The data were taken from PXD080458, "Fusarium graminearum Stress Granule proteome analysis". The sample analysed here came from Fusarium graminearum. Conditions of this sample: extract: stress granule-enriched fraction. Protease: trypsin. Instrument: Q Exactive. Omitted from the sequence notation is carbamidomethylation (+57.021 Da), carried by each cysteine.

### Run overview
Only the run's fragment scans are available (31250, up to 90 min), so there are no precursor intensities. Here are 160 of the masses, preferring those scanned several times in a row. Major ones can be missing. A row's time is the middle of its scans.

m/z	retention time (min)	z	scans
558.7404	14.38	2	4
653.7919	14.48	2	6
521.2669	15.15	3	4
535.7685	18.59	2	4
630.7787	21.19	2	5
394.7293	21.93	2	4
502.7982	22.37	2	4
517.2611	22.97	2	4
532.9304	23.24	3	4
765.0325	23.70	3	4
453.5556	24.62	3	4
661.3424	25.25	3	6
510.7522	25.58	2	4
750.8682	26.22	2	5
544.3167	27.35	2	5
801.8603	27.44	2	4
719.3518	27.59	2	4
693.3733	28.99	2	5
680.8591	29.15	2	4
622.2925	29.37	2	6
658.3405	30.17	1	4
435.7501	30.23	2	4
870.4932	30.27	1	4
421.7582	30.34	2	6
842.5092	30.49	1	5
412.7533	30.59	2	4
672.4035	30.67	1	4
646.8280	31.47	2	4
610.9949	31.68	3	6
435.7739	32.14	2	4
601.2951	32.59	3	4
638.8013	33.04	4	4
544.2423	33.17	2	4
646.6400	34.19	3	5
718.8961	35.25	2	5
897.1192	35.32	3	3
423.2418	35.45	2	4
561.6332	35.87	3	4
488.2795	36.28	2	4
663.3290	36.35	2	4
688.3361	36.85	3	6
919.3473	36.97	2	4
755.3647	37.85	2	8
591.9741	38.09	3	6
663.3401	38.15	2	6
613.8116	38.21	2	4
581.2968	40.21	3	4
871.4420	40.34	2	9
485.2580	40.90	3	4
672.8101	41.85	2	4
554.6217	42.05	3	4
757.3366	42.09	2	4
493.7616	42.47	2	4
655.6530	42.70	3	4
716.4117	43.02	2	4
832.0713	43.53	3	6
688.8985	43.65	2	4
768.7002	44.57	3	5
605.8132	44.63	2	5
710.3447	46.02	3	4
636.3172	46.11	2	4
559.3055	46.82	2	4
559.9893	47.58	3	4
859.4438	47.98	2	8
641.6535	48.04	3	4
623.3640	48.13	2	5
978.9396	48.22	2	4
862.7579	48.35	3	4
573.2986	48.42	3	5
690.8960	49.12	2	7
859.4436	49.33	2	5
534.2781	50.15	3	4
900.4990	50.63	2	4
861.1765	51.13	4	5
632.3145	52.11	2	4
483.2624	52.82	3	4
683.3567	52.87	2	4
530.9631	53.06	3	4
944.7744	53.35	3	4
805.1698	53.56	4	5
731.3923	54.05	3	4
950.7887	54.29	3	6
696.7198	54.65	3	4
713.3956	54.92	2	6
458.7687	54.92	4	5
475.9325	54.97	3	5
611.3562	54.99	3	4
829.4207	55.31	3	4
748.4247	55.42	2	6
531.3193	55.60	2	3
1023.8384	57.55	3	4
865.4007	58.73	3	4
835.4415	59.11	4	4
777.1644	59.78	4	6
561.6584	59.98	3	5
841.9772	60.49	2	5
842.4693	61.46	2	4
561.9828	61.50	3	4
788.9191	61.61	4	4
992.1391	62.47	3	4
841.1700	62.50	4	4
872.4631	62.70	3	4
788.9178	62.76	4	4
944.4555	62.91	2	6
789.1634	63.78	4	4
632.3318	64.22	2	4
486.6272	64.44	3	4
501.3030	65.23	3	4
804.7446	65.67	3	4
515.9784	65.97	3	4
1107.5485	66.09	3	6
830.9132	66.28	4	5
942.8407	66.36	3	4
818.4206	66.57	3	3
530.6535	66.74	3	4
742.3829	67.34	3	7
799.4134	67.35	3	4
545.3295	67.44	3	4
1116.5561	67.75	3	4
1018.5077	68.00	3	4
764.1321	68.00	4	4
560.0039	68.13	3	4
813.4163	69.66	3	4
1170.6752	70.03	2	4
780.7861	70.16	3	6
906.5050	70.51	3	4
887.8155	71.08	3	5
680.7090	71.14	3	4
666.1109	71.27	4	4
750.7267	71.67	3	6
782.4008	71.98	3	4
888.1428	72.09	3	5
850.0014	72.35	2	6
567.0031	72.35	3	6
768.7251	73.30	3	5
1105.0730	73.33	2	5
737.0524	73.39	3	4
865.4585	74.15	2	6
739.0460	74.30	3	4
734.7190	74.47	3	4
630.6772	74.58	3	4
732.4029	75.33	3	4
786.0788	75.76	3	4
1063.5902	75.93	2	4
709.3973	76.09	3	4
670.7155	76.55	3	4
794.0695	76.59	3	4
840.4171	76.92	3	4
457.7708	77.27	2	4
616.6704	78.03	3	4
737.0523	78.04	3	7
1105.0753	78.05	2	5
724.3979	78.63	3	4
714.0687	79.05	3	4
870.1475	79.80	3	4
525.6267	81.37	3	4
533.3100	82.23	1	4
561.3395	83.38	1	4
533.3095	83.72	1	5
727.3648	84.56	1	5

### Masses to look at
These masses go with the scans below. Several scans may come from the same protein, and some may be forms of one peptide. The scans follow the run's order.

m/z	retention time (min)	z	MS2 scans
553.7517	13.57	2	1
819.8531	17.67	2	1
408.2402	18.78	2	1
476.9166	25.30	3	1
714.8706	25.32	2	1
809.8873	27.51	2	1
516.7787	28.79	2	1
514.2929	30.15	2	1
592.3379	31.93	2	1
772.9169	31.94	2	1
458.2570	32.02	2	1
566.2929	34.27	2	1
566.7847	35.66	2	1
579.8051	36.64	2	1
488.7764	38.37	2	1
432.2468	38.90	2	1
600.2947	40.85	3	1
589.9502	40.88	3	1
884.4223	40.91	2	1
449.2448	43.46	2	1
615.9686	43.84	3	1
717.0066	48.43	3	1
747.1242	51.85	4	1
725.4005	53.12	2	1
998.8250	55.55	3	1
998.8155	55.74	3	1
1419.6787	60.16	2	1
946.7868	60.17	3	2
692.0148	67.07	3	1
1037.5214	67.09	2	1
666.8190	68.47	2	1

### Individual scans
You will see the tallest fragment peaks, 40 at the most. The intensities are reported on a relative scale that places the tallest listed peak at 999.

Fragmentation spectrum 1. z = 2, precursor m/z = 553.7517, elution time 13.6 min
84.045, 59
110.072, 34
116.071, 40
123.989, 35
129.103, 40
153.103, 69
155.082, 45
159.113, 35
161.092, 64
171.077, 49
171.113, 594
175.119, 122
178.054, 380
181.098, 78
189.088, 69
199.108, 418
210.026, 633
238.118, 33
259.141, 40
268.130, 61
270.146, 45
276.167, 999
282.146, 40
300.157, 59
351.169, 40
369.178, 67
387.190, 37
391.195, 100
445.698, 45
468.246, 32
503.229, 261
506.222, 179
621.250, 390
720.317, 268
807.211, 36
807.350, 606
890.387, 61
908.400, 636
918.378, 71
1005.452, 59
Best candidate: TPTSVDDDTR
Estimated probability: 99%
Runners-up: none found
Protein: Uncharacterized protein (FUG_LOCUS580776, A0A2H3HRS6, Gibberella zeae)
Interpreted peaks: internal TS-CO = 161.092, internal TS-H2O = 171.077, a2 = 171.113, y1 = 175.119, b2-H2O = 181.098, internal TS = 189.088, b2 = 199.108, y2-NH3 = 259.141, y2 = 276.167, b3-H2O = 282.146, b3 = 300.157, b4-H2O = 369.178, b4 = 387.190, y3 = 391.195, y8-H2O++ = 445.698, b5-H2O = 468.246, y9++ = 503.229, y4 = 506.222, y5 = 621.250, y6 = 720.317, y7 = 807.350, y8-H2O = 890.387, y8 = 908.400, y9 = 1005.452

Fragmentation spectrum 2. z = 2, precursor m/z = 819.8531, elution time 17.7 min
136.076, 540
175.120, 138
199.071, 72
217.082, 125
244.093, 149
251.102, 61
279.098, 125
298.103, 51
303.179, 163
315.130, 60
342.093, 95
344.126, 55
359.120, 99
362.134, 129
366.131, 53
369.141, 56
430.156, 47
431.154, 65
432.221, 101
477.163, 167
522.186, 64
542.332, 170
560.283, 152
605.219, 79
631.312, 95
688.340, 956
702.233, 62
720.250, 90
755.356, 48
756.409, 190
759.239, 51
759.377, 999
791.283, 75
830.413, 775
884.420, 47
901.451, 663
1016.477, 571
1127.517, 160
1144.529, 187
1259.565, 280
Best candidate: ESYDQDAAAGAQEQR
Estimated probability: 99%
Runners-up: none found
Protein: Uncharacterized protein (FUG_LOCUS580776, A0A2H3HRS6, Gibberella zeae)
Interpreted peaks: imm(Y) = 136.076, y1 = 175.120, b2-H2O = 199.071, b2 = 217.082, internal DQ = 244.093, internal SY = 251.102, internal YD = 279.098, y2 = 303.179, internal QDA = 315.130, internal DQD = 359.120, b3-H2O = 362.134, internal SYD = 366.131, internal DQDA = 430.156, y3 = 432.221, b4-H2O = 477.163, internal YDQD = 522.186, y4 = 560.283, b5-H2O = 605.219, y5 = 631.312, y6 = 688.340, b6-H2O = 720.250, y7 = 759.377, b7-H2O = 791.283, y8 = 830.413, y9-NH3 = 884.420, y9 = 901.451, y10 = 1016.477, y11-NH3 = 1127.517, y11 = 1144.529, y12 = 1259.565

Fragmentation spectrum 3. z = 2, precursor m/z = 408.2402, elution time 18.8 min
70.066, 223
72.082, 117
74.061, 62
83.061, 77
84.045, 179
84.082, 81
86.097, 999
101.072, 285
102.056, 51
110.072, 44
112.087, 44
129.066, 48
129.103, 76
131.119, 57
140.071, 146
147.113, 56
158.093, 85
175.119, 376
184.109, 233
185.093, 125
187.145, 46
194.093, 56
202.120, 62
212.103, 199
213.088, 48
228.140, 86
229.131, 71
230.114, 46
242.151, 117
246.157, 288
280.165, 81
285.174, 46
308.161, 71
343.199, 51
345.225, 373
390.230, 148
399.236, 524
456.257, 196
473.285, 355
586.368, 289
Best candidate: QTLQVAR
Estimated probability: 99%
Runners-up: none found
Protein: Uncharacterized protein (FUG_LOCUS580776, A0A2H3HRS6, Gibberella zeae)
Interpreted peaks: imm(V) = 72.082, imm(T) = 74.061, imm(Q-NH3) = 84.045, imm(L/I) = 86.097, a1 = 101.072, imm(R-NH3) = 112.087, y1-NH3 = 158.093, y1 = 175.119, a2 = 202.120, b2-H2O = 212.103, b2-NH3 = 213.088, y2-NH3 = 229.131, b2 = 230.114, internal LQ = 242.151, y2 = 246.157, y5-NH3++ = 285.174, b3 = 343.199, y3 = 345.225, p-H2O++ = 399.236, y4-NH3 = 456.257, y4 = 473.285, y5 = 586.368

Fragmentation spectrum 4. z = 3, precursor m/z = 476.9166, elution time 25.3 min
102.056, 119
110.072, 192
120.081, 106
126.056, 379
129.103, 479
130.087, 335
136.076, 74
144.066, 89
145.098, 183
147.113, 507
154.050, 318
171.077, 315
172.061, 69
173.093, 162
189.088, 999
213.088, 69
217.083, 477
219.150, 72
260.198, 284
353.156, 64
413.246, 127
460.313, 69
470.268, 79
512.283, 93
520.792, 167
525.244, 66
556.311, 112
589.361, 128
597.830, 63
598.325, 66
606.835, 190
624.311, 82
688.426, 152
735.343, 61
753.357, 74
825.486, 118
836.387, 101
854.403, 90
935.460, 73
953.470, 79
Best candidate: SETATNHVETVLK
Estimated probability: 99%
Runners-up: none found
Protein: Uncharacterized protein (FUG_LOCUS580776, A0A2H3HRS6, Gibberella zeae)
Interpreted peaks: imm(E) = 102.056, imm(H) = 110.072, y1-H2O = 129.103, y1-NH3 = 130.087, internal TA-CO = 145.098, y1 = 147.113, internal TA = 173.093, a2 = 189.088, b2 = 217.083, y2 = 260.198, internal TNH = 353.156, y7++ = 413.246, y4 = 460.313, y8++ = 470.268, y9-NH3++ = 512.283, y9++ = 520.792, y10++ = 556.311, y5 = 589.361, y11-H2O++ = 597.830, y11-NH3++ = 598.325, y11++ = 606.835, y6 = 688.426, y7 = 825.486

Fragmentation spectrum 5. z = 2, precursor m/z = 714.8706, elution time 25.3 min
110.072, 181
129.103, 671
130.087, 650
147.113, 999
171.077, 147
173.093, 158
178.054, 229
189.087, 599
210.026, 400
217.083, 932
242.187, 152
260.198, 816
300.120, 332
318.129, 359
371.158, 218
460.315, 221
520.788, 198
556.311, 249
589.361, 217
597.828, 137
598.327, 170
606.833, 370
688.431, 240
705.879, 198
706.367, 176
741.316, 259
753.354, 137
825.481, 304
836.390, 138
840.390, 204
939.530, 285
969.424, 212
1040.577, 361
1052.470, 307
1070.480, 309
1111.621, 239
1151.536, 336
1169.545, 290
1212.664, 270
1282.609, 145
The same neutral mass as scan 4, in a different charge state and at about the same time. Shared peaks include that scan's y2, y4, y5, y6, y7, y9++, y10++ and y11++.
Best candidate: SETATNHVETVLK
Estimated probability: 99%
Runners-up: none found
Protein: Uncharacterized protein (FUG_LOCUS580776, A0A2H3HRS6, Gibberella zeae)
Interpreted peaks: imm(H) = 110.072, y1-H2O = 129.103, y1-NH3 = 130.087, y1 = 147.113, internal TA = 173.093, a2 = 189.087, b2 = 217.083, y2-H2O = 242.187, y2 = 260.198, b3-H2O = 300.120, b3 = 318.129, b7++ = 371.158, y4 = 460.315, y9++ = 520.788, y10++ = 556.311, y5 = 589.361, y11-H2O++ = 597.828, y11-NH3++ = 598.327, y11++ = 606.833, y6 = 688.431, p-NH3++ = 706.367, b7 = 741.316, y7 = 825.481, b8 = 840.390, y8 = 939.530, b9 = 969.424, y9 = 1040.577, b10-H2O = 1052.470, b10 = 1070.480, y10 = 1111.621, b11-H2O = 1151.536, b11 = 1169.545, y11 = 1212.664, b12 = 1282.609

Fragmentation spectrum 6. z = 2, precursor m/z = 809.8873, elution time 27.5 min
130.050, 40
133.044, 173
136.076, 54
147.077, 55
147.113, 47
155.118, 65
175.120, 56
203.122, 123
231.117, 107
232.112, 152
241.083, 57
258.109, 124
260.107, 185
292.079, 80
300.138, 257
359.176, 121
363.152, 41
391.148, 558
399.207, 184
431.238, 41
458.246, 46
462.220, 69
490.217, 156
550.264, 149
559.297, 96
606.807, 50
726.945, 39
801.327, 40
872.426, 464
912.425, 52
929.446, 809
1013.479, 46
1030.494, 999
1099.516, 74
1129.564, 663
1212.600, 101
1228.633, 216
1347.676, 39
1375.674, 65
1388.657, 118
Best candidate: VMCVVTGPSEQQQR
Estimated probability: 99%
Runners-up: none found
Protein: Ribosomal RNA-processing protein 41 (FUG_LOCUS89448, A0A4E9E6S0, Gibberella zeae)
Interpreted peaks: imm(C(cam)) = 133.044, y1 = 175.120, a2 = 203.122, b2 = 231.117, internal CV-CO = 232.112, internal EQ = 258.109, internal CV = 260.107, internal MC = 292.079, internal CVV = 359.176, a3 = 363.152, b3 = 391.148, y3 = 431.238, a4 = 462.220, b4 = 490.217, y4 = 559.297, y7 = 872.426, y8-NH3 = 912.425, y8 = 929.446, y9 = 1030.494, y10 = 1129.564, y11 = 1228.633, y12 = 1388.657

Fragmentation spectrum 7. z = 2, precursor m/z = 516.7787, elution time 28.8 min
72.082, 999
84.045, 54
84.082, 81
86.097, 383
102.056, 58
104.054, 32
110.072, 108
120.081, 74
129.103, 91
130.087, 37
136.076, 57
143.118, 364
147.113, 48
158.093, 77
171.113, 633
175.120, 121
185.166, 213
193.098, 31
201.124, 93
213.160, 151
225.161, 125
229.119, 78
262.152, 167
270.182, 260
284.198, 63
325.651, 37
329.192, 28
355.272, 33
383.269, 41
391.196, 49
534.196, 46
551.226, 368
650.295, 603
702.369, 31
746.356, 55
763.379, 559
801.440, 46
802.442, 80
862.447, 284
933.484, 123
Best candidate: VAVLVCESR
Estimated probability: 99%
Runners-up: none found
Protein: Ribosomal RNA-processing protein 41 (FUG_LOCUS89448, A0A4E9E6S0, Gibberella zeae)
Interpreted peaks: imm(V) = 72.082, imm(E-H2O) = 84.045, imm(L/I) = 86.097, imm(E) = 102.056, a2 = 143.118, y1-NH3 = 158.093, b2 = 171.113, y1 = 175.120, internal VL-CO = 185.166, internal VL = 213.160, y2 = 262.152, b3 = 270.182, internal AVL = 284.198, y5++ = 325.651, a4 = 355.272, b4 = 383.269, y3 = 391.196, y4-NH3 = 534.196, y4 = 551.226, y5 = 650.295, y6-NH3 = 746.356, y6 = 763.379, y7 = 862.447, y8 = 933.484

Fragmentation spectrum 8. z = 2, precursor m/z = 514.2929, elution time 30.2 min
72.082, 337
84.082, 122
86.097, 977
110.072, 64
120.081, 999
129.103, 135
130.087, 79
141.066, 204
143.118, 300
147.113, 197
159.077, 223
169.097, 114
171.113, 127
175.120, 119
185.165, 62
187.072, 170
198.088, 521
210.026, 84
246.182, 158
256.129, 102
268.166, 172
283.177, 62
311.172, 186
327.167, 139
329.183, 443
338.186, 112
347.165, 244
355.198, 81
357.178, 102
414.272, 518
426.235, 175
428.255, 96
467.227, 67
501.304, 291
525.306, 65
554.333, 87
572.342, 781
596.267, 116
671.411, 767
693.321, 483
Best candidate: NELVLPSQK
Estimated probability: 40%
Runners-up: none found
Protein: RING-type domain-containing protein (FUG_LOCUS343163, A0A4E9EBJ0, Gibberella zeae), if the peptide is right
Interpreted peaks: imm(V) = 72.082, imm(K-NH3) = 84.082, imm(L/I) = 86.097, y1-H2O = 129.103, y1-NH3 = 130.087, y1 = 147.113, a3 = 329.183, b3 = 357.178, internal LPSQ = 426.235, y5-H2O = 554.333, y5 = 572.342, y6 = 671.411

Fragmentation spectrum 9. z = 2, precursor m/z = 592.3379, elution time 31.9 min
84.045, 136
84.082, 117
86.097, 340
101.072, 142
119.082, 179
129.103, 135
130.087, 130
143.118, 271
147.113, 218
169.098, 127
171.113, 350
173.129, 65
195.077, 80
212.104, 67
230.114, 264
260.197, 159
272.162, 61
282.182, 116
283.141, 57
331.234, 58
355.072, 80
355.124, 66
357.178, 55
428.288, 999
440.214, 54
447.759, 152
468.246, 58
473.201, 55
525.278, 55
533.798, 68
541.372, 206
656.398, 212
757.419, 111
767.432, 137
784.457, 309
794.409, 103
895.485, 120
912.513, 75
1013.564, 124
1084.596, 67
Best candidate: VATQQDIPALK
Estimated probability: 99%
Runners-up: none found
Protein: Uncharacterized protein (FUG_LOCUS580776, A0A2H3HRS6, Gibberella zeae)
Interpreted peaks: imm(Q-NH3) = 84.045, imm(K-NH3) = 84.082, imm(L/I) = 86.097, imm(Q) = 101.072, y1-H2O = 129.103, y1-NH3 = 130.087, a2 = 143.118, y1 = 147.113, internal PA = 169.098, b2 = 171.113, internal TQ-H2O = 212.104, internal TQ = 230.114, y2 = 260.197, b3 = 272.162, internal IPA = 282.182, y3 = 331.234, internal QDI = 357.178, y4 = 428.288, y8-H2O++ = 447.759, internal TQQD = 473.201, y10-H2O++ = 533.798, y5 = 541.372, y6 = 656.398, y7-NH3 = 767.432, y7 = 784.457, y8-NH3 = 895.485, y8 = 912.513, y9 = 1013.564, y10 = 1084.596

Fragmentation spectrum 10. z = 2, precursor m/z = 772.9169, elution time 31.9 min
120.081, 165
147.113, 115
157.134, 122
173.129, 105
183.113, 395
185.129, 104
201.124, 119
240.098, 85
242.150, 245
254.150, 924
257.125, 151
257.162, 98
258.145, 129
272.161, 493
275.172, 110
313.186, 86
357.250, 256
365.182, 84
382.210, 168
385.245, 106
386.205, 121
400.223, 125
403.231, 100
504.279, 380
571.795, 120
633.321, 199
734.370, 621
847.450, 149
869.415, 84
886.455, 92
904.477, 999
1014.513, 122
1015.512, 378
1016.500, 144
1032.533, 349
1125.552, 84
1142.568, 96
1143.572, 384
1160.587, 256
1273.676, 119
Best candidate: LSALQQGITETQQK
Estimated probability: 99%
Runners-up: none found
Protein: Uncharacterized protein (FUG_LOCUS580776, A0A2H3HRS6, Gibberella zeae)
Interpreted peaks: y1 = 147.113, internal AL-CO = 157.134, a2 = 173.129, b2-H2O = 183.113, internal AL = 185.129, b2 = 201.124, internal LQ = 242.150, b3-H2O = 254.150, internal QQ = 257.125, y2-H2O = 257.162, y2-NH3 = 258.145, b3 = 272.161, y2 = 275.172, internal ALQ = 313.186, a4 = 357.250, b4 = 385.245, y3-NH3 = 386.205, internal SALQ = 400.223, y3 = 403.231, y4 = 504.279, y10-H2O++ = 571.795, y5 = 633.321, y6 = 734.370, y7 = 847.450, y8-H2O = 886.455, y8 = 904.477, y9-H2O = 1014.513, y9-NH3 = 1015.512, y9 = 1032.533, y10-NH3 = 1143.572, y10 = 1160.587, y11 = 1273.676

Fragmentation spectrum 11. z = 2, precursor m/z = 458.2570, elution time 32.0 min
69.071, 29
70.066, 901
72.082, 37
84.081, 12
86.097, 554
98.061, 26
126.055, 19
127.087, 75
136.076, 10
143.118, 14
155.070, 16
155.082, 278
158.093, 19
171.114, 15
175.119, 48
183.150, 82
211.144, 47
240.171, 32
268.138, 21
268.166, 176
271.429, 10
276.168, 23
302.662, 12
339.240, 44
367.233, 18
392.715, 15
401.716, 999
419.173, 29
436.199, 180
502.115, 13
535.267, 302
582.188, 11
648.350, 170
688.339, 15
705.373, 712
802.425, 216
Best candidate: IPGLVCTR
Estimated probability: 99%
Runners-up: none found
Protein: nitric oxide dioxygenase (FUG_LOCUS72955, A0A2H3GE14, Gibberella zeae)
Interpreted peaks: imm(P) = 70.066, imm(V) = 72.082, imm(L/I) = 86.097, internal PG-CO = 127.087, internal GL-CO = 143.118, internal PG = 155.082, y1-NH3 = 158.093, internal GL = 171.114, y1 = 175.119, a2 = 183.150, b2 = 211.144, a3 = 240.171, y4++ = 268.138, b3 = 268.166, y2 = 276.168, internal PGLV = 367.233, y7-H2O++ = 392.715, y7++ = 401.716, y3-NH3 = 419.173, y3 = 436.199, y4 = 535.267, y5 = 648.350, y6 = 705.373, y7 = 802.425

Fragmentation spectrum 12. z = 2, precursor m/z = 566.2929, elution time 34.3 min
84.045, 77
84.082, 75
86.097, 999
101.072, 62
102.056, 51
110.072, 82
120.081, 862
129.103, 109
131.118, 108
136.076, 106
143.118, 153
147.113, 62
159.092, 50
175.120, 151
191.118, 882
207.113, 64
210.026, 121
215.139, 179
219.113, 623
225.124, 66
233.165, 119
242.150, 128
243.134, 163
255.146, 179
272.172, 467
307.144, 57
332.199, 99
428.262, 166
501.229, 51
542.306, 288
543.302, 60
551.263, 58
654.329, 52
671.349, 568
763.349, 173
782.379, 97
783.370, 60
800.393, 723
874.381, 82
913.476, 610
Best candidate: AFLEENGVPR
Estimated probability: 99%
Runners-up: none found
Protein: nitric oxide dioxygenase (FUG_LOCUS72955, A0A2H3GE14, Gibberella zeae)
Interpreted peaks: imm(E-H2O) = 84.045, imm(L/I) = 86.097, imm(E) = 102.056, imm(F) = 120.081, y1 = 175.120, a2 = 191.118, internal LE-CO = 215.139, b2 = 219.113, internal LE-H2O = 225.124, internal LE = 243.134, y2-NH3 = 255.146, y2 = 272.172, b3 = 332.199, y4 = 428.262, y5 = 542.306, y6-NH3 = 654.329, y6 = 671.349, y7-H2O = 782.379, y7-NH3 = 783.370, y7 = 800.393, y8 = 913.476

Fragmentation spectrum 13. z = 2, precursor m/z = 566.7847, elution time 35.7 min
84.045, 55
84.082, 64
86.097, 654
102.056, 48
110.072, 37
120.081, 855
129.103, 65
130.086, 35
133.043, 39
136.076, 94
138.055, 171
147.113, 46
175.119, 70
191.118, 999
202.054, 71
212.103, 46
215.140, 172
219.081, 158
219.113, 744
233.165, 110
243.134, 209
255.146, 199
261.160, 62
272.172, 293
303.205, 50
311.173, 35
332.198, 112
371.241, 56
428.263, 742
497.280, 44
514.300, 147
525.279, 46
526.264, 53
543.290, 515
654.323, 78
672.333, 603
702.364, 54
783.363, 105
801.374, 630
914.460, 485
Compared with scan 12, this peptide measures about 0.98 Da heavier. Shared peaks include that scan's b2, b3, y1, y2 and y4. Moved by the same mass: scan 12's y5 to 543.290, y6 to 672.333, y7 to 801.374, y8 to 914.460.
Best candidate: AFLEEN[Deamidated]GVPR
Estimated probability: 99%
Runners-up: none found
Protein: nitric oxide dioxygenase (FUG_LOCUS72955, A0A2H3GE14, Gibberella zeae)
Interpreted peaks: imm(E-H2O) = 84.045, imm(L/I) = 86.097, imm(E) = 102.056, imm(F) = 120.081, y1 = 175.119, a2 = 191.118, internal LE-CO = 215.140, b2 = 219.113, internal FL-CO = 233.165, internal LE = 243.134, y2-NH3 = 255.146, internal FL = 261.160, y2 = 272.172, b3 = 332.198, y3 = 371.241, y4 = 428.263, y5-NH3 = 526.264, y5 = 543.290, y6-H2O = 654.323, y6 = 672.333, y7-H2O = 783.363, y7 = 801.374, y8 = 914.460

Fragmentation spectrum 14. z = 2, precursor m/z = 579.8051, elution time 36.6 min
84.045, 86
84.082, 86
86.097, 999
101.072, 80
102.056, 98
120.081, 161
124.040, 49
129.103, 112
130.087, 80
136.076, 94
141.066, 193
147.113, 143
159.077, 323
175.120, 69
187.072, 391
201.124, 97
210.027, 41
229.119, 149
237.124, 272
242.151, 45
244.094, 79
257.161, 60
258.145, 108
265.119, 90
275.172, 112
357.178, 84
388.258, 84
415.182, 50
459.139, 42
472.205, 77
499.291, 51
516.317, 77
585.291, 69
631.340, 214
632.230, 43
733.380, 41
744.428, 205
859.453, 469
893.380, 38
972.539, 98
Best candidate: GEIDLDQLQK
Estimated probability: 99%
Runners-up: none found
Protein: nitric oxide dioxygenase (FUG_LOCUS72955, A0A2H3GE14, Gibberella zeae)
Interpreted peaks: imm(E-H2O) = 84.045, imm(K-NH3) = 84.082, imm(L/I) = 86.097, imm(Q) = 101.072, imm(E) = 102.056, y1-H2O = 129.103, y1-NH3 = 130.087, y1 = 147.113, a2 = 159.077, b2 = 187.072, internal ID-CO = 201.124, internal ID = 229.119, internal QL = 242.151, internal DQ = 244.094, y2-H2O = 257.161, y2-NH3 = 258.145, y2 = 275.172, internal LDQ = 357.178, y3 = 388.258, b4 = 415.182, internal DLDQ = 472.205, y4-NH3 = 499.291, y4 = 516.317, y5 = 631.340, y6 = 744.428, y7 = 859.453, y8 = 972.539

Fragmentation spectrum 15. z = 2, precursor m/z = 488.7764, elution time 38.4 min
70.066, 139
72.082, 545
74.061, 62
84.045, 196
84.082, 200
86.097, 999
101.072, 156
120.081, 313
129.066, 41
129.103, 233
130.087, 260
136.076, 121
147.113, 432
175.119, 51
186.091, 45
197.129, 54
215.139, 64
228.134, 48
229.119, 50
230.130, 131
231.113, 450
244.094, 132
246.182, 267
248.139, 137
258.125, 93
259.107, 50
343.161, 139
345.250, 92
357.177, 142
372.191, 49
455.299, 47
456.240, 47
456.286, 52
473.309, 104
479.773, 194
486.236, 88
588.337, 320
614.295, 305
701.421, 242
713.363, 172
Best candidate: QFLDQVVK
Estimated probability: 99%
Runners-up: none found
Protein: Ribosomal RNA-processing protein 41 (FUG_LOCUS89448, A0A4E9E6S0, Gibberella zeae)
Interpreted peaks: imm(V) = 72.082, imm(Q-NH3) = 84.045, imm(K-NH3) = 84.082, imm(L/I) = 86.097, a1 = 101.072, imm(F) = 120.081, y1-H2O = 129.103, y1-NH3 = 130.087, y1 = 147.113, internal QV = 228.134, internal LD = 229.119, internal DQ = 244.094, y2 = 246.182, a2 = 248.139, b2-H2O = 258.125, b2-NH3 = 259.107, internal DQV = 343.161, y3 = 345.250, internal LDQ = 357.177, b3-NH3 = 372.191, y4-H2O = 455.299, y4-NH3 = 456.286, y4 = 473.309, p-H2O++ = 479.773, b4-H2O = 486.236, y5 = 588.337, b5-H2O = 614.295, y6 = 701.421, b6-H2O = 713.363

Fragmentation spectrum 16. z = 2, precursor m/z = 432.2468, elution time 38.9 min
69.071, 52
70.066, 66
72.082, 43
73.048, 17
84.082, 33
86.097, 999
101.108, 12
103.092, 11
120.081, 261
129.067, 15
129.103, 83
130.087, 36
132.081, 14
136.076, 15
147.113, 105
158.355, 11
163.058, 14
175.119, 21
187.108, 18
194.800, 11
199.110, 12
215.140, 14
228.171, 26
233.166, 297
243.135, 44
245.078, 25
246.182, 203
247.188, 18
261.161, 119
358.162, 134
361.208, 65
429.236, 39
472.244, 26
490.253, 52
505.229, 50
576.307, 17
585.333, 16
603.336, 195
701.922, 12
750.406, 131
Best candidate: IFLEDVK
Estimated probability: 99%
Runners-up: none found
Protein: nitric oxide dioxygenase (FUG_LOCUS72955, A0A2H3GE14, Gibberella zeae)
Interpreted peaks: imm(V) = 72.082, imm(K-NH3) = 84.082, imm(L/I) = 86.097, imm(K) = 101.108, imm(F) = 120.081, y1-H2O = 129.103, y1-NH3 = 130.087, y1 = 147.113, internal LE-CO = 215.140, y2-H2O = 228.171, a2 = 233.166, internal LE = 243.135, internal ED = 245.078, y2 = 246.182, b2 = 261.161, internal LED = 358.162, y3 = 361.208, y4-H2O = 472.244, y4 = 490.253, internal FLED = 505.229, y5 = 603.336, y6 = 750.406

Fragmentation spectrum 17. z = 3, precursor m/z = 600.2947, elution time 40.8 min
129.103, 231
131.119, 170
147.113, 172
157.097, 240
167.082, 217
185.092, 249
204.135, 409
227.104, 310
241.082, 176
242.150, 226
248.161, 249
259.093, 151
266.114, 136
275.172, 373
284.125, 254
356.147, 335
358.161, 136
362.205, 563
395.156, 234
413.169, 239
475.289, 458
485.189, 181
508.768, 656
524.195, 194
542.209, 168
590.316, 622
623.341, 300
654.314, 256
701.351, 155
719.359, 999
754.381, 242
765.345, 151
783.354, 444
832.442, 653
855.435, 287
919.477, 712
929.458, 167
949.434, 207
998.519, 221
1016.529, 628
Best candidate: LQGPEEEPSLEDLSAGK
Estimated probability: 99%
Runners-up: none found
Protein: nitric oxide dioxygenase (FUG_LOCUS72955, A0A2H3GE14, Gibberella zeae)
Interpreted peaks: y1-H2O = 129.103, y1 = 147.113, internal PS-CO = 157.097, internal PS-H2O = 167.082, internal PS = 185.092, y2 = 204.135, internal PE = 227.104, internal EE-H2O = 241.082, b2 = 242.150, internal EE = 259.093, internal GPE-H2O = 266.114, y3 = 275.172, internal GPE = 284.125, internal PEE = 356.147, internal LED = 358.161, y4 = 362.205, internal GPEE = 413.169, y5 = 475.289, internal PEEE = 485.189, y10++ = 508.768, y6 = 590.316, b6 = 654.314, y7-H2O = 701.351, y7 = 719.359, b7-H2O = 765.345, b7 = 783.354, y8 = 832.442, y9 = 919.477, b9-H2O = 949.434, y10-H2O = 998.519, y10 = 1016.529

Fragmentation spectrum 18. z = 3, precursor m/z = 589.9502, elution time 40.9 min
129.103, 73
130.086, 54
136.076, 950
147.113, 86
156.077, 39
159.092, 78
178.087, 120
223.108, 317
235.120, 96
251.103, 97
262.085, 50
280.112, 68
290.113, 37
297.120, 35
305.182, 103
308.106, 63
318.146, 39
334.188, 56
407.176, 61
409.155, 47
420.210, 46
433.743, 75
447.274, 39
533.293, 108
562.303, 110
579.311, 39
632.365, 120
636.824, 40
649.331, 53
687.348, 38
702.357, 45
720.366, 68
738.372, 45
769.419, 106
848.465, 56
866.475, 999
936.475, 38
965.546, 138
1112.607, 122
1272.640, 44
Best candidate: YSGSTCFVPHVLDSAK
Estimated probability: 99%
Runners-up: none found
Protein: nitric oxide dioxygenase (FUG_LOCUS72955, A0A2H3GE14, Gibberella zeae)
Interpreted peaks: y1-H2O = 129.103, y1-NH3 = 130.086, imm(Y) = 136.076, y1 = 147.113, a2 = 223.108, internal PH = 235.120, b2 = 251.103, internal TC = 262.085, internal CF-CO = 280.112, b3-H2O = 290.113, y3 = 305.182, internal CF = 308.106, internal VPH = 334.188, internal CFV = 407.176, internal TCF = 409.155, y4 = 420.210, y8++ = 433.743, internal PHVL = 447.274, y5 = 533.293, internal PHVLD = 562.303, y6 = 632.365, y11++ = 636.824, internal PHVLDS = 649.331, y12++ = 687.348, y7 = 769.419, y8-H2O = 848.465, y8 = 866.475, y9 = 965.546, y10 = 1112.607, y11 = 1272.640

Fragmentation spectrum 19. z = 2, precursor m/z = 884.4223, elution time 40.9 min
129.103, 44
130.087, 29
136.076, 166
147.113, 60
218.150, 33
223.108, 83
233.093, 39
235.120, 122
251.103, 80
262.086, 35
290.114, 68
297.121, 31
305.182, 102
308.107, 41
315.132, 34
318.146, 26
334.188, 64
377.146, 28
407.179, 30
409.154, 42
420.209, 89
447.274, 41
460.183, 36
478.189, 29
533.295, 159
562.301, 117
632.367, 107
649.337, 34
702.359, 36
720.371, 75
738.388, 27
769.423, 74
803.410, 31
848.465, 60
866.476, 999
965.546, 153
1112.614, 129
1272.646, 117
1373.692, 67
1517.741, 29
The same neutral mass as scan 18, in a different charge state and at about the same time. Shared peaks include that scan's y4, y5, y6, y7, y8, y9, y10 and y11.
Best candidate: YSGSTCFVPHVLDSAK
Estimated probability: 99%
Runners-up: none found
Protein: nitric oxide dioxygenase (FUG_LOCUS72955, A0A2H3GE14, Gibberella zeae)
Interpreted peaks: y1-H2O = 129.103, y1-NH3 = 130.087, imm(Y) = 136.076, y1 = 147.113, y2 = 218.150, a2 = 223.108, b2-H2O = 233.093, internal PH = 235.120, b2 = 251.103, internal TC = 262.086, b3-H2O = 290.114, y3 = 305.182, internal CF = 308.107, internal VPH = 334.188, b4-H2O = 377.146, internal CFV = 407.179, internal TCF = 409.154, y4 = 420.209, internal PHVL = 447.274, y5 = 533.295, internal PHVLD = 562.301, y6 = 632.367, internal PHVLDS = 649.337, y7 = 769.423, y8-H2O = 848.465, y8 = 866.476, y9 = 965.546, y10 = 1112.614, y11 = 1272.646, y12 = 1373.692, y14 = 1517.741

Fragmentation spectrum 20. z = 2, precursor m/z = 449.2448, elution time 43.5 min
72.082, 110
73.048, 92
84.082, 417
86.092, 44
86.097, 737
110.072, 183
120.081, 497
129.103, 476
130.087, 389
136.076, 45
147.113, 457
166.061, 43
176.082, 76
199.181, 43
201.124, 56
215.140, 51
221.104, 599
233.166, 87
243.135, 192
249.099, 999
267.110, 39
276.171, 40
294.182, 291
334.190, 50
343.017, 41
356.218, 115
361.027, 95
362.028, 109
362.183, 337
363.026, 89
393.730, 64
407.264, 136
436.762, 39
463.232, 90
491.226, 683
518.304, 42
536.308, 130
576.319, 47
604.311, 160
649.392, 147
Best candidate: [Gln->pyro-Glu]-QHLELFK
Estimated probability: 99%
Runners-up: none found
Protein: nitric oxide dioxygenase (FUG_LOCUS72955, A0A2H3GE14, Gibberella zeae)
Interpreted peaks: imm(K-NH3) = 84.082, imm(L/I) = 86.097, imm(H) = 110.072, imm(F) = 120.081, y1-H2O = 129.103, y1-NH3 = 130.087, y1 = 147.113, internal LE-CO = 215.140, a2 = 221.104, internal LE = 243.135, b2 = 249.099, y2-H2O = 276.171, y2 = 294.182, a3 = 334.190, internal LEL = 356.218, b3 = 362.183, y6++ = 393.730, y3 = 407.264, a4 = 463.232, b4 = 491.226, y4 = 536.308, a5 = 576.319, b5 = 604.311, y5 = 649.392

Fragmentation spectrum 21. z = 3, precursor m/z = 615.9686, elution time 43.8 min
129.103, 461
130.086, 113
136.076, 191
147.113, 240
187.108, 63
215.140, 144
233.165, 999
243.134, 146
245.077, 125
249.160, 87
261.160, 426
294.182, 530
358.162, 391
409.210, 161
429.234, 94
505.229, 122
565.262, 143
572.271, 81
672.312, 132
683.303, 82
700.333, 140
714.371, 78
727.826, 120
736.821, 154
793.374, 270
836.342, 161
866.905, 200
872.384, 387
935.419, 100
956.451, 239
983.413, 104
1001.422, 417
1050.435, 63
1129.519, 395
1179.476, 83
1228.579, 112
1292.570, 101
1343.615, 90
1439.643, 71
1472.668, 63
Compared with scan 16, this peptide measures about 982.40 Da heavier. Recurring here: that scan's b2 and y1. Moved by the same mass: that scan's y2 to 1228.579 (y10 here), y3 to 1343.615 (y11 here), y4 to 1472.668 (y12 here).
Best candidate: IFLEDVKEGDQYDFK
Estimated probability: 99%
Runners-up: none found
Protein: nitric oxide dioxygenase (FUG_LOCUS72955, A0A2H3GE14, Gibberella zeae)
Interpreted peaks: y1-H2O = 129.103, y1-NH3 = 130.086, imm(Y) = 136.076, y1 = 147.113, internal LE-CO = 215.140, a2 = 233.165, internal LE = 243.134, internal ED = 245.077, b2 = 261.160, y2 = 294.182, internal LED = 358.162, y3 = 409.210, internal FLED = 505.229, y9++ = 565.262, y4 = 572.271, y11++ = 672.312, y5-NH3 = 683.303, y5 = 700.333, y12-H2O++ = 727.826, y13++ = 793.374, y14++ = 866.905, y7 = 872.384, y8-H2O = 983.413, y8 = 1001.422, y9 = 1129.519, y10 = 1228.579, y11 = 1343.615, y12 = 1472.668

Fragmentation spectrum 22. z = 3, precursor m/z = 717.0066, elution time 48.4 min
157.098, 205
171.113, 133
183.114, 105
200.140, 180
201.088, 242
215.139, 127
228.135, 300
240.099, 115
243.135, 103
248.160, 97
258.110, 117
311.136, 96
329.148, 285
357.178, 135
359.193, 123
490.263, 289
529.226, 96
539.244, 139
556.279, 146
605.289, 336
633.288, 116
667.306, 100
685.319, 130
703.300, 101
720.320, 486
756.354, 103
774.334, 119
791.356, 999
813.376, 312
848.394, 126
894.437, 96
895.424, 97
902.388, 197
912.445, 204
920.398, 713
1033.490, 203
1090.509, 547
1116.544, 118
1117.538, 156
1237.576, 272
Best candidate: GVAEQAEQVFGLEADDNQTK
Estimated probability: 99%
Runners-up: none found
Protein: Uncharacterized protein (FUG_LOCUS580776, A0A2H3HRS6, Gibberella zeae)
Interpreted peaks: b2 = 157.098, internal VA = 171.113, a3 = 200.140, internal AE = 201.088, internal LE-CO = 215.139, b3 = 228.135, internal EQ-H2O = 240.099, internal LE = 243.135, y2 = 248.160, internal EQ = 258.110, internal AEQ-H2O = 311.136, internal AEQ = 329.148, b4 = 357.178, y3-NH3 = 359.193, y4 = 490.263, b6-NH3 = 539.244, b6 = 556.279, y5 = 605.289, b7-H2O = 667.306, b7 = 685.319, y6-NH3 = 703.300, y6 = 720.320, y7-NH3 = 774.334, y7 = 791.356, b8 = 813.376, b9-H2O = 894.437, b9-NH3 = 895.424, y8-H2O = 902.388, b9 = 912.445, y8 = 920.398, y9 = 1033.490, y10 = 1090.509, b11 = 1116.544, b11 M+1 = 1117.538, y11 = 1237.576

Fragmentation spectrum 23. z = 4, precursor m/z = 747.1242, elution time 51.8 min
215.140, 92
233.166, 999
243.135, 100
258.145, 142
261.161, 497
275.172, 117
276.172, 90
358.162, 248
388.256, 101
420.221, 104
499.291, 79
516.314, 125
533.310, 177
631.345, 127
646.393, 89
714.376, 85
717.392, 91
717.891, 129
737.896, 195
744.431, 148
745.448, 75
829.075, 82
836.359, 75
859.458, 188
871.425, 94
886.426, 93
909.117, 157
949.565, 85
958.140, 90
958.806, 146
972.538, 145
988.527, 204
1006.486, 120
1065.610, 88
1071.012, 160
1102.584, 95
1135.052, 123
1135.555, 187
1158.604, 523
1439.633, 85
Compared with scan 14, this peptide measures about 1826.87 Da heavier. The peaks in common include that scan's y2, y3, y4, y5, y6, y7 and y8.
Best candidate: IFLEDVKEGDQYDFKGEIDLDQLQK
Estimated probability: 99%
Runners-up: none found
Protein: nitric oxide dioxygenase (FUG_LOCUS72955, A0A2H3GE14, Gibberella zeae)
Interpreted peaks: internal LE-CO = 215.140, a2 = 233.166, internal LE = 243.135, y2-NH3 = 258.145, b2 = 261.161, y2 = 275.172, internal FK = 276.172, internal LED = 358.162, y3 = 388.256, y4-NH3 = 499.291, y4 = 516.314, y5 = 631.345, b6 = 717.392, y6 = 744.431, y7 = 859.458, y22+++ = 871.425, y23+++ = 909.117, y24+++ = 958.140, y8 = 972.538, y17++ = 1006.486, y18++ = 1071.012, y19++ = 1135.052, y19++ M+1 = 1135.555, y10 = 1158.604

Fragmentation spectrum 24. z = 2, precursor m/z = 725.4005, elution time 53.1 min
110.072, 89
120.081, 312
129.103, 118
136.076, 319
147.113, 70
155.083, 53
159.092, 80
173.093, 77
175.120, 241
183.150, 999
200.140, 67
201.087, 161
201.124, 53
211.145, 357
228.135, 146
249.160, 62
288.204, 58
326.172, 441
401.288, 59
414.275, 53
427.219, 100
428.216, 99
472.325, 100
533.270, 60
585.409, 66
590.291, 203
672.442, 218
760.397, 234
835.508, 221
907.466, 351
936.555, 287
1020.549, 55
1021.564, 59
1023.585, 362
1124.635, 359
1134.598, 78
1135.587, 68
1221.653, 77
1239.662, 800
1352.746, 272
Best candidate: PLDTSTYSLALLR
Estimated probability: 99%
Runners-up: none found
Protein: Ribosomal RNA-processing protein 41 (FUG_LOCUS89448, A0A4E9E6S0, Gibberella zeae)
Interpreted peaks: imm(Y) = 136.076, y1 = 175.120, a2 = 183.150, internal SL = 201.124, b2 = 211.145, y2 = 288.204, b3 = 326.172, y3 = 401.288, b4 = 427.219, y4 = 472.325, y5 = 585.409, y6 = 672.442, y7 = 835.508, y8 = 936.555, y9 = 1023.585, y10 = 1124.635, y11-H2O = 1221.653, y11 = 1239.662, y12 = 1352.746

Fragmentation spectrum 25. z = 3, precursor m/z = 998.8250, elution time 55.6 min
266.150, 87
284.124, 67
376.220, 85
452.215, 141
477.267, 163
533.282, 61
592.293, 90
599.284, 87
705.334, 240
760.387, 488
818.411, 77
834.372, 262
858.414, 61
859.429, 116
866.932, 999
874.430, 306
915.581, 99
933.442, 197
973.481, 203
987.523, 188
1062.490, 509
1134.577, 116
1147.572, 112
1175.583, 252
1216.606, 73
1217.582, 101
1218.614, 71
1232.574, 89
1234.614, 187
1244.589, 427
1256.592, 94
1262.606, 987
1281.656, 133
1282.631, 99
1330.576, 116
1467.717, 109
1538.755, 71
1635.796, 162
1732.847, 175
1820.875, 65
Best candidate: RYNVGDEVELSPPAGEFFLNPADTSAAK
Estimated probability: 99%
Runners-up: none found
Protein: nitric oxide dioxygenase (FUG_LOCUS72955, A0A2H3GE14, Gibberella zeae)
Interpreted peaks: internal PPA = 266.150, internal PAD = 284.124, y4 = 376.220, internal PPAGE = 452.215, y5 = 477.267, b4 = 533.282, y6 = 592.293, internal PPAGEF = 599.284, b6 = 705.334, y8 = 760.387, y16++ = 818.411, b7 = 834.372, y17-NH3++ = 858.414, y17++ = 866.932, y9 = 874.430, b8 = 933.442, y10 = 987.523, b9 = 1062.490, y11 = 1134.577, a10 = 1147.572, b10 = 1175.583, a11 = 1234.614, b11-H2O = 1244.589, b11 = 1262.606, y12 = 1281.656, y14 = 1467.717, y15 = 1538.755, y16 = 1635.796, y17 = 1732.847

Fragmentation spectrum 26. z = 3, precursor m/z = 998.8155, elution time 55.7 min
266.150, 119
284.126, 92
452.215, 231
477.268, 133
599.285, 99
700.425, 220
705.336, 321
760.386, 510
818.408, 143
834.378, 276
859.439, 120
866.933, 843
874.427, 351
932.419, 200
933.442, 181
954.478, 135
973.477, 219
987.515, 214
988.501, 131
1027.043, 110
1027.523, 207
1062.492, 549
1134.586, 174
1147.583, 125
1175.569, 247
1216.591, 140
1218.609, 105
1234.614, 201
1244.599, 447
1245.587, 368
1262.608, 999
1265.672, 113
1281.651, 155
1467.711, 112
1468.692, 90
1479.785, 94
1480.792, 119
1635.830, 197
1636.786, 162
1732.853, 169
The same precursor as scan 25 and at about the same time. The peaks in common include scan 25's y10, y11, y12, y14, y16, y16++, y17 and y17++.
Best candidate: RYNVGDEVELSPPAGEFFLNPADTSAAK
Estimated probability: 90%
Runners-up: none found
Protein: nitric oxide dioxygenase (FUG_LOCUS72955, A0A2H3GE14, Gibberella zeae)
Interpreted peaks: internal PPA = 266.150, internal PAD = 284.126, internal PPAGE = 452.215, y5 = 477.268, internal PPAGEF = 599.285, b6 = 705.336, y8 = 760.386, y16++ = 818.408, b7 = 834.378, y17++ = 866.933, y9 = 874.427, b8 = 933.442, y10 = 987.515, b9 = 1062.492, y11 = 1134.586, a10 = 1147.583, b10 = 1175.569, a11 = 1234.614, b11-H2O = 1244.599, b11-NH3 = 1245.587, b11 = 1262.608, y12 = 1281.651, y14 = 1467.711, y16 = 1635.830, y17 = 1732.853

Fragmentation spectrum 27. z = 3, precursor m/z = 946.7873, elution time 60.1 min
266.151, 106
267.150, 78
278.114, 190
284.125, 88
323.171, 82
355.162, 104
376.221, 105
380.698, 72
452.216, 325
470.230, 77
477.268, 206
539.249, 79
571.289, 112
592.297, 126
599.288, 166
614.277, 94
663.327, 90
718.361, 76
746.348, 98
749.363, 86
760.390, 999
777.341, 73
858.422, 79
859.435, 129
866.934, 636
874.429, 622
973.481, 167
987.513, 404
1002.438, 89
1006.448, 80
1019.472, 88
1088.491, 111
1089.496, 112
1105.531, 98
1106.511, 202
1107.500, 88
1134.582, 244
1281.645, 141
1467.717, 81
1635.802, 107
Against scan 26, this peptide measures about 156.08 Da lighter. The peaks in common include scan 26's y8, y9, y10, y11, y12, y14, y16 and y17++. Shifted by that mass: scan 26's b8 to 777.341 (b7 here), b10 to 1019.472 (b9 here), b11 to 1106.511 (b10 here).
Best candidate: YNVGDEVELSPPAGEFFLNPADTSAAK
Estimated probability: 99%
Runners-up: none found
Protein: nitric oxide dioxygenase (FUG_LOCUS72955, A0A2H3GE14, Gibberella zeae)
Interpreted peaks: internal PPA = 266.151, b2 = 278.114, internal PAD = 284.125, internal PPAG = 323.171, internal PAGE = 355.162, y4 = 376.221, y8++ = 380.698, internal PPAGE = 452.216, y5 = 477.268, y6 = 592.297, internal PPAGEF = 599.288, y7 = 663.327, y8 = 760.390, b7 = 777.341, y17-NH3++ = 858.422, y17++ = 866.934, y9 = 874.429, y10 = 987.513, b9-NH3 = 1002.438, b9 = 1019.472, b10-H2O = 1088.491, b10-H2O M+1 = 1089.496, b10 = 1106.511, y11 = 1134.582, y12 = 1281.645, y14 = 1467.717, y16 = 1635.802

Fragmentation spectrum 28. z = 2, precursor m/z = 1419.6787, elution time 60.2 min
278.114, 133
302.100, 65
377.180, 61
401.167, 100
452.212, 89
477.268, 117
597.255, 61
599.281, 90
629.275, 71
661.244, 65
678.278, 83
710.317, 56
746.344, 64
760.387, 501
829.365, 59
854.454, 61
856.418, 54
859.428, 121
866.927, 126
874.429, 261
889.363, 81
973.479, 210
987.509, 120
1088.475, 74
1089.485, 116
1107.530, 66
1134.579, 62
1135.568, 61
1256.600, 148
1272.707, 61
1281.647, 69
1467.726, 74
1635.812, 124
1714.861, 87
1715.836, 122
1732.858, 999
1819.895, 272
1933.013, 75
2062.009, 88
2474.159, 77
Same neutral mass as scan 27, at another charge and at about the same time. The peaks in common include scan 27's y8, y9, y10, y11, y12, y14, y16 and y17++.
Best candidate: YNVGDEVELSPPAGEFFLNPADTSAAK
Estimated probability: 99%
Runners-up: none found
Protein: nitric oxide dioxygenase (FUG_LOCUS72955, A0A2H3GE14, Gibberella zeae)
Interpreted peaks: b2 = 278.114, internal GDE = 302.100, b3 = 377.180, internal VGDE = 401.167, internal PPAGE = 452.212, y5 = 477.268, internal PPAGEF = 599.281, b6-NH3 = 661.244, b6 = 678.278, y8 = 760.387, y9-H2O = 856.418, y17++ = 866.927, y9 = 874.429, b8-NH3 = 889.363, y10 = 987.509, b10-H2O = 1088.475, b10-NH3 = 1089.485, y11 = 1134.579, y12 = 1281.647, y14 = 1467.726, y16 = 1635.812, y17-H2O = 1714.861, y17-NH3 = 1715.836, y17 = 1732.858, y18 = 1819.895, y20 = 2062.009

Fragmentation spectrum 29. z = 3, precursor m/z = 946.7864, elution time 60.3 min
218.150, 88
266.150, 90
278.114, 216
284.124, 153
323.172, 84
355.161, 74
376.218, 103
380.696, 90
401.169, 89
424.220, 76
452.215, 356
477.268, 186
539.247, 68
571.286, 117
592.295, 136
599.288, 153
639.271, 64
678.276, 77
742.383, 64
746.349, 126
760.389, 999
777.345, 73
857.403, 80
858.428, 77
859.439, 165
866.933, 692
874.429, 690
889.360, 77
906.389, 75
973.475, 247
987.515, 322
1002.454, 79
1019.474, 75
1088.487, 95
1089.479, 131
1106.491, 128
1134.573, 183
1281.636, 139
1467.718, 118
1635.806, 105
The same precursor as scan 27 and at about the same time. Recurring here: that scan's y8++, y9, y10, y11, y12, y14, y16 and y17++.
Best candidate: YNVGDEVELSPPAGEFFLNPADTSAAK
Estimated probability: 99%
Runners-up: none found
Protein: nitric oxide dioxygenase (FUG_LOCUS72955, A0A2H3GE14, Gibberella zeae)
Interpreted peaks: y2 = 218.150, internal PPA = 266.150, b2 = 278.114, internal PAD = 284.124, internal PPAG = 323.172, internal PAGE = 355.161, y4 = 376.218, y8++ = 380.696, internal VGDE = 401.169, internal PPAGE = 452.215, y5 = 477.268, y6 = 592.295, internal PPAGEF = 599.288, b6 = 678.276, y8-H2O = 742.383, y8 = 760.389, b7 = 777.345, y9-NH3 = 857.403, y17-NH3++ = 858.428, y17++ = 866.933, y9 = 874.429, b8-NH3 = 889.360, b8 = 906.389, y10 = 987.515, b9-NH3 = 1002.454, b9 = 1019.474, b10-H2O = 1088.487, b10-NH3 = 1089.479, b10 = 1106.491, y11 = 1134.573, y12 = 1281.636, y14 = 1467.718, y16 = 1635.806

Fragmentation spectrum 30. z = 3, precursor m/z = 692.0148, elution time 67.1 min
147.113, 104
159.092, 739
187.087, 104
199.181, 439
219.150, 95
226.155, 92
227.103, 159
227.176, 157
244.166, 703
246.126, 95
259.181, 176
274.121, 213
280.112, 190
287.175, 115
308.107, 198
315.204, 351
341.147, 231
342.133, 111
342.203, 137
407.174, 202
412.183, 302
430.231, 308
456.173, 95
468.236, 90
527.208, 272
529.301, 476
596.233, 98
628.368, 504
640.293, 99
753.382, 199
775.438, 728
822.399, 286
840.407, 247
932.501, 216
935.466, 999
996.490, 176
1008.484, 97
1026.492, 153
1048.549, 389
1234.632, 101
Best candidate: IIDPENASWLCFVVDAPK
Estimated probability: 99%
Runners-up: none found
Protein: Uncharacterized protein (FUG_LOCUS580776, A0A2H3HRS6, Gibberella zeae)
Interpreted peaks: y1 = 147.113, imm(W) = 159.092, a2 = 199.181, y2-H2O = 226.155, internal PE = 227.103, b2 = 227.176, y2 = 244.166, internal SW-CO = 246.126, internal SW = 274.121, internal CF-CO = 280.112, internal CF = 308.107, y3 = 315.204, internal PEN = 341.147, internal DPE = 342.133, b3 = 342.203, internal CFV = 407.174, internal PENA = 412.183, y4 = 430.231, internal DPEN = 456.173, y8++ = 468.236, y5 = 529.301, y6 = 628.368, b7 = 753.382, y7 = 775.438, b8-H2O = 822.399, b8 = 840.407, y8 = 935.466, b9-H2O = 1008.484, b9 = 1026.492, y9 = 1048.549, y10 = 1234.632

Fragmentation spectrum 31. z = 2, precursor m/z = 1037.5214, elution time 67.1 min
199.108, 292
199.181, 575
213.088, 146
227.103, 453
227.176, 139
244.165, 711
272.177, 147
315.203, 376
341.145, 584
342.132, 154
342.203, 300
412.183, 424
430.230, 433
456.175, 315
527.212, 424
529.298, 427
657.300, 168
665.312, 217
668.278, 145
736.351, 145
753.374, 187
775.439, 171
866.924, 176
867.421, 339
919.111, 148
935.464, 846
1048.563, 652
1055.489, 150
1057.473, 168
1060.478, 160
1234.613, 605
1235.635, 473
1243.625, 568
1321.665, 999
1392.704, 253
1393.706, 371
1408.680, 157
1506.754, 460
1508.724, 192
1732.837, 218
The same neutral mass as scan 30, at another charge and at about the same time. Shared peaks include scan 30's b7, y2, y3, y4, y5, y7, y8 and y9.
Best candidate: IIDPENASWLCFVVDAPK
Estimated probability: 99%
Runners-up: none found
Protein: Uncharacterized protein (FUG_LOCUS580776, A0A2H3HRS6, Gibberella zeae)
Interpreted peaks: internal PE-CO = 199.108, a2 = 199.181, internal DP = 213.088, internal PE = 227.103, b2 = 227.176, y2 = 244.165, y3 = 315.203, internal PEN = 341.145, internal DPE = 342.132, b3 = 342.203, internal PENA = 412.183, y4 = 430.230, internal DPEN = 456.175, y5 = 529.298, b6-NH3 = 665.312, b7-NH3 = 736.351, b7 = 753.374, y7 = 775.439, y15++ = 866.924, y15++ M+1 = 867.421, y8 = 935.464, y9 = 1048.563, y11 = 1321.665, y12 = 1392.704, y12 M+1 = 1393.706, y13 = 1506.754, y15 = 1732.837

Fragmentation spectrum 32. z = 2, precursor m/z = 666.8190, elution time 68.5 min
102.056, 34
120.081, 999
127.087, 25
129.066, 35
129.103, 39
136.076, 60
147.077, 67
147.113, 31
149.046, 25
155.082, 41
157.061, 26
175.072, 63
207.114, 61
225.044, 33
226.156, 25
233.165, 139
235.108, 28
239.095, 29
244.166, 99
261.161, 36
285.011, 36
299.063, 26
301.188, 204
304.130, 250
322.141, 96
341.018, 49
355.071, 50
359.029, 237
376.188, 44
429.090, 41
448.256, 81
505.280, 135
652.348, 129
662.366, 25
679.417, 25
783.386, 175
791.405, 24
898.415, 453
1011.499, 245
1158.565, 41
Best candidate: SSFLDMFGFGPK
Estimated probability: 99%
Runners-up: none found
Protein: Uncharacterized protein (FUG_LOCUS580776, A0A2H3HRS6, Gibberella zeae)
Interpreted peaks: imm(F) = 120.081, internal GP-CO = 127.087, y1-H2O = 129.103, a2 = 147.077, y1 = 147.113, internal GP = 155.082, b2-H2O = 157.061, b2 = 175.072, internal SF-CO = 207.114, y2-H2O = 226.156, internal FL-CO = 233.165, internal SF = 235.108, y2 = 244.166, internal FL = 261.161, y3 = 301.188, b3-H2O = 304.130, b3 = 322.141, internal FLD = 376.188, y4 = 448.256, y5 = 505.280, y6 = 652.348, y7 = 783.386, y8 = 898.415, y9 = 1011.499, y10 = 1158.565

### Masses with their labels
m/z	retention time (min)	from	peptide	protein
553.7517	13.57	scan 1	TPTSVDDDTR	Uncharacterized protein (A0A2H3HRS6)
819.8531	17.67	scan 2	ESYDQDAAAGAQEQR	Uncharacterized protein (A0A2H3HRS6)
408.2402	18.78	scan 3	QTLQVAR	Uncharacterized protein (A0A2H3HRS6)
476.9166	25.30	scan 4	SETATNHVETVLK	Uncharacterized protein (A0A2H3HRS6)
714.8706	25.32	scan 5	SETATNHVETVLK	Uncharacterized protein (A0A2H3HRS6)
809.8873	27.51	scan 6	VMCVVTGPSEQQQR	Ribosomal RNA-processing protein 41 (A0A4E9E6S0)
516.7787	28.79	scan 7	VAVLVCESR	Ribosomal RNA-processing protein 41 (A0A4E9E6S0)
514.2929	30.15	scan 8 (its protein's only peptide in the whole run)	NELVLPSQK (only a guess)	RING-type domain-containing protein (A0A4E9EBJ0), if the peptide is right (rests on one peptide)
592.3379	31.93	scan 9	VATQQDIPALK	Uncharacterized protein (A0A2H3HRS6)
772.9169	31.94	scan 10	LSALQQGITETQQK	Uncharacterized protein (A0A2H3HRS6)
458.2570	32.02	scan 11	IPGLVCTR	nitric oxide dioxygenase (A0A2H3GE14)
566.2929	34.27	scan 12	AFLEENGVPR	nitric oxide dioxygenase (A0A2H3GE14)
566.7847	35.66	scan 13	AFLEEN[Deamidated]GVPR	nitric oxide dioxygenase (A0A2H3GE14)
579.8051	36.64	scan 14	GEIDLDQLQK	nitric oxide dioxygenase (A0A2H3GE14)
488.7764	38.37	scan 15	QFLDQVVK	Ribosomal RNA-processing protein 41 (A0A4E9E6S0)
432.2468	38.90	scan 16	IFLEDVK	nitric oxide dioxygenase (A0A2H3GE14)
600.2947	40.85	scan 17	LQGPEEEPSLEDLSAGK	nitric oxide dioxygenase (A0A2H3GE14)
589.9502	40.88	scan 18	YSGSTCFVPHVLDSAK	nitric oxide dioxygenase (A0A2H3GE14)
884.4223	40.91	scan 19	YSGSTCFVPHVLDSAK	nitric oxide dioxygenase (A0A2H3GE14)
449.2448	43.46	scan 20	[Gln->pyro-Glu]-QHLELFK	nitric oxide dioxygenase (A0A2H3GE14)
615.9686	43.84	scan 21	IFLEDVKEGDQYDFK	nitric oxide dioxygenase (A0A2H3GE14)
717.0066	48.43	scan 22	GVAEQAEQVFGLEADDNQTK	Uncharacterized protein (A0A2H3HRS6)
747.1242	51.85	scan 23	IFLEDVKEGDQYDFKGEIDLDQLQK	nitric oxide dioxygenase (A0A2H3GE14)
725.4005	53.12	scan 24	PLDTSTYSLALLR	Ribosomal RNA-processing protein 41 (A0A4E9E6S0)
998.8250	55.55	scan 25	RYNVGDEVELSPPAGEFFLNPADTSAAK	nitric oxide dioxygenase (A0A2H3GE14)
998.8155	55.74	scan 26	RYNVGDEVELSPPAGEFFLNPADTSAAK	nitric oxide dioxygenase (A0A2H3GE14)
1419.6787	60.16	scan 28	YNVGDEVELSPPAGEFFLNPADTSAAK	nitric oxide dioxygenase (A0A2H3GE14)
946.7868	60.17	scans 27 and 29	YNVGDEVELSPPAGEFFLNPADTSAAK	nitric oxide dioxygenase (A0A2H3GE14)
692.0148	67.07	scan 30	IIDPENASWLCFVVDAPK	Uncharacterized protein (A0A2H3HRS6)
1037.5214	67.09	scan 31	IIDPENASWLCFVVDAPK	Uncharacterized protein (A0A2H3HRS6)
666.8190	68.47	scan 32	SSFLDMFGFGPK	Uncharacterized protein (A0A2H3HRS6)

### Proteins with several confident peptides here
- Scans 1, 2, 3, 4, 5, 9, 10, 22, 30, 31 and 32: 9 peptides of Uncharacterized protein (FUG_LOCUS580776, A0A2H3HRS6, Gibberella zeae). These scans cover residues 5-15, 37-49, 51-68, 90-109, 114-127, 159-165, 243-257 and 259-280 of its 285 residues.
- Scans 6, 7, 15 and 24: 4 peptides of Ribosomal RNA-processing protein 41 (FUG_LOCUS89448, A0A4E9E6S0, Gibberella zeae). These scans cover residues 2-14, 49-62, 206-214 and 236-243 of its 753 residues.
- Scans 11, 12, 13, 14, 16, 17, 18, 19, 20, 21, 23, 25, 26, 27, 28 and 29: 11 peptides of nitric oxide dioxygenase (FUG_LOCUS72955, A0A2H3GE14, Gibberella zeae). These scans cover residues 223-247, 251-278, 318-333, 342-366, 393-402 and 405-411 of its 415 residues.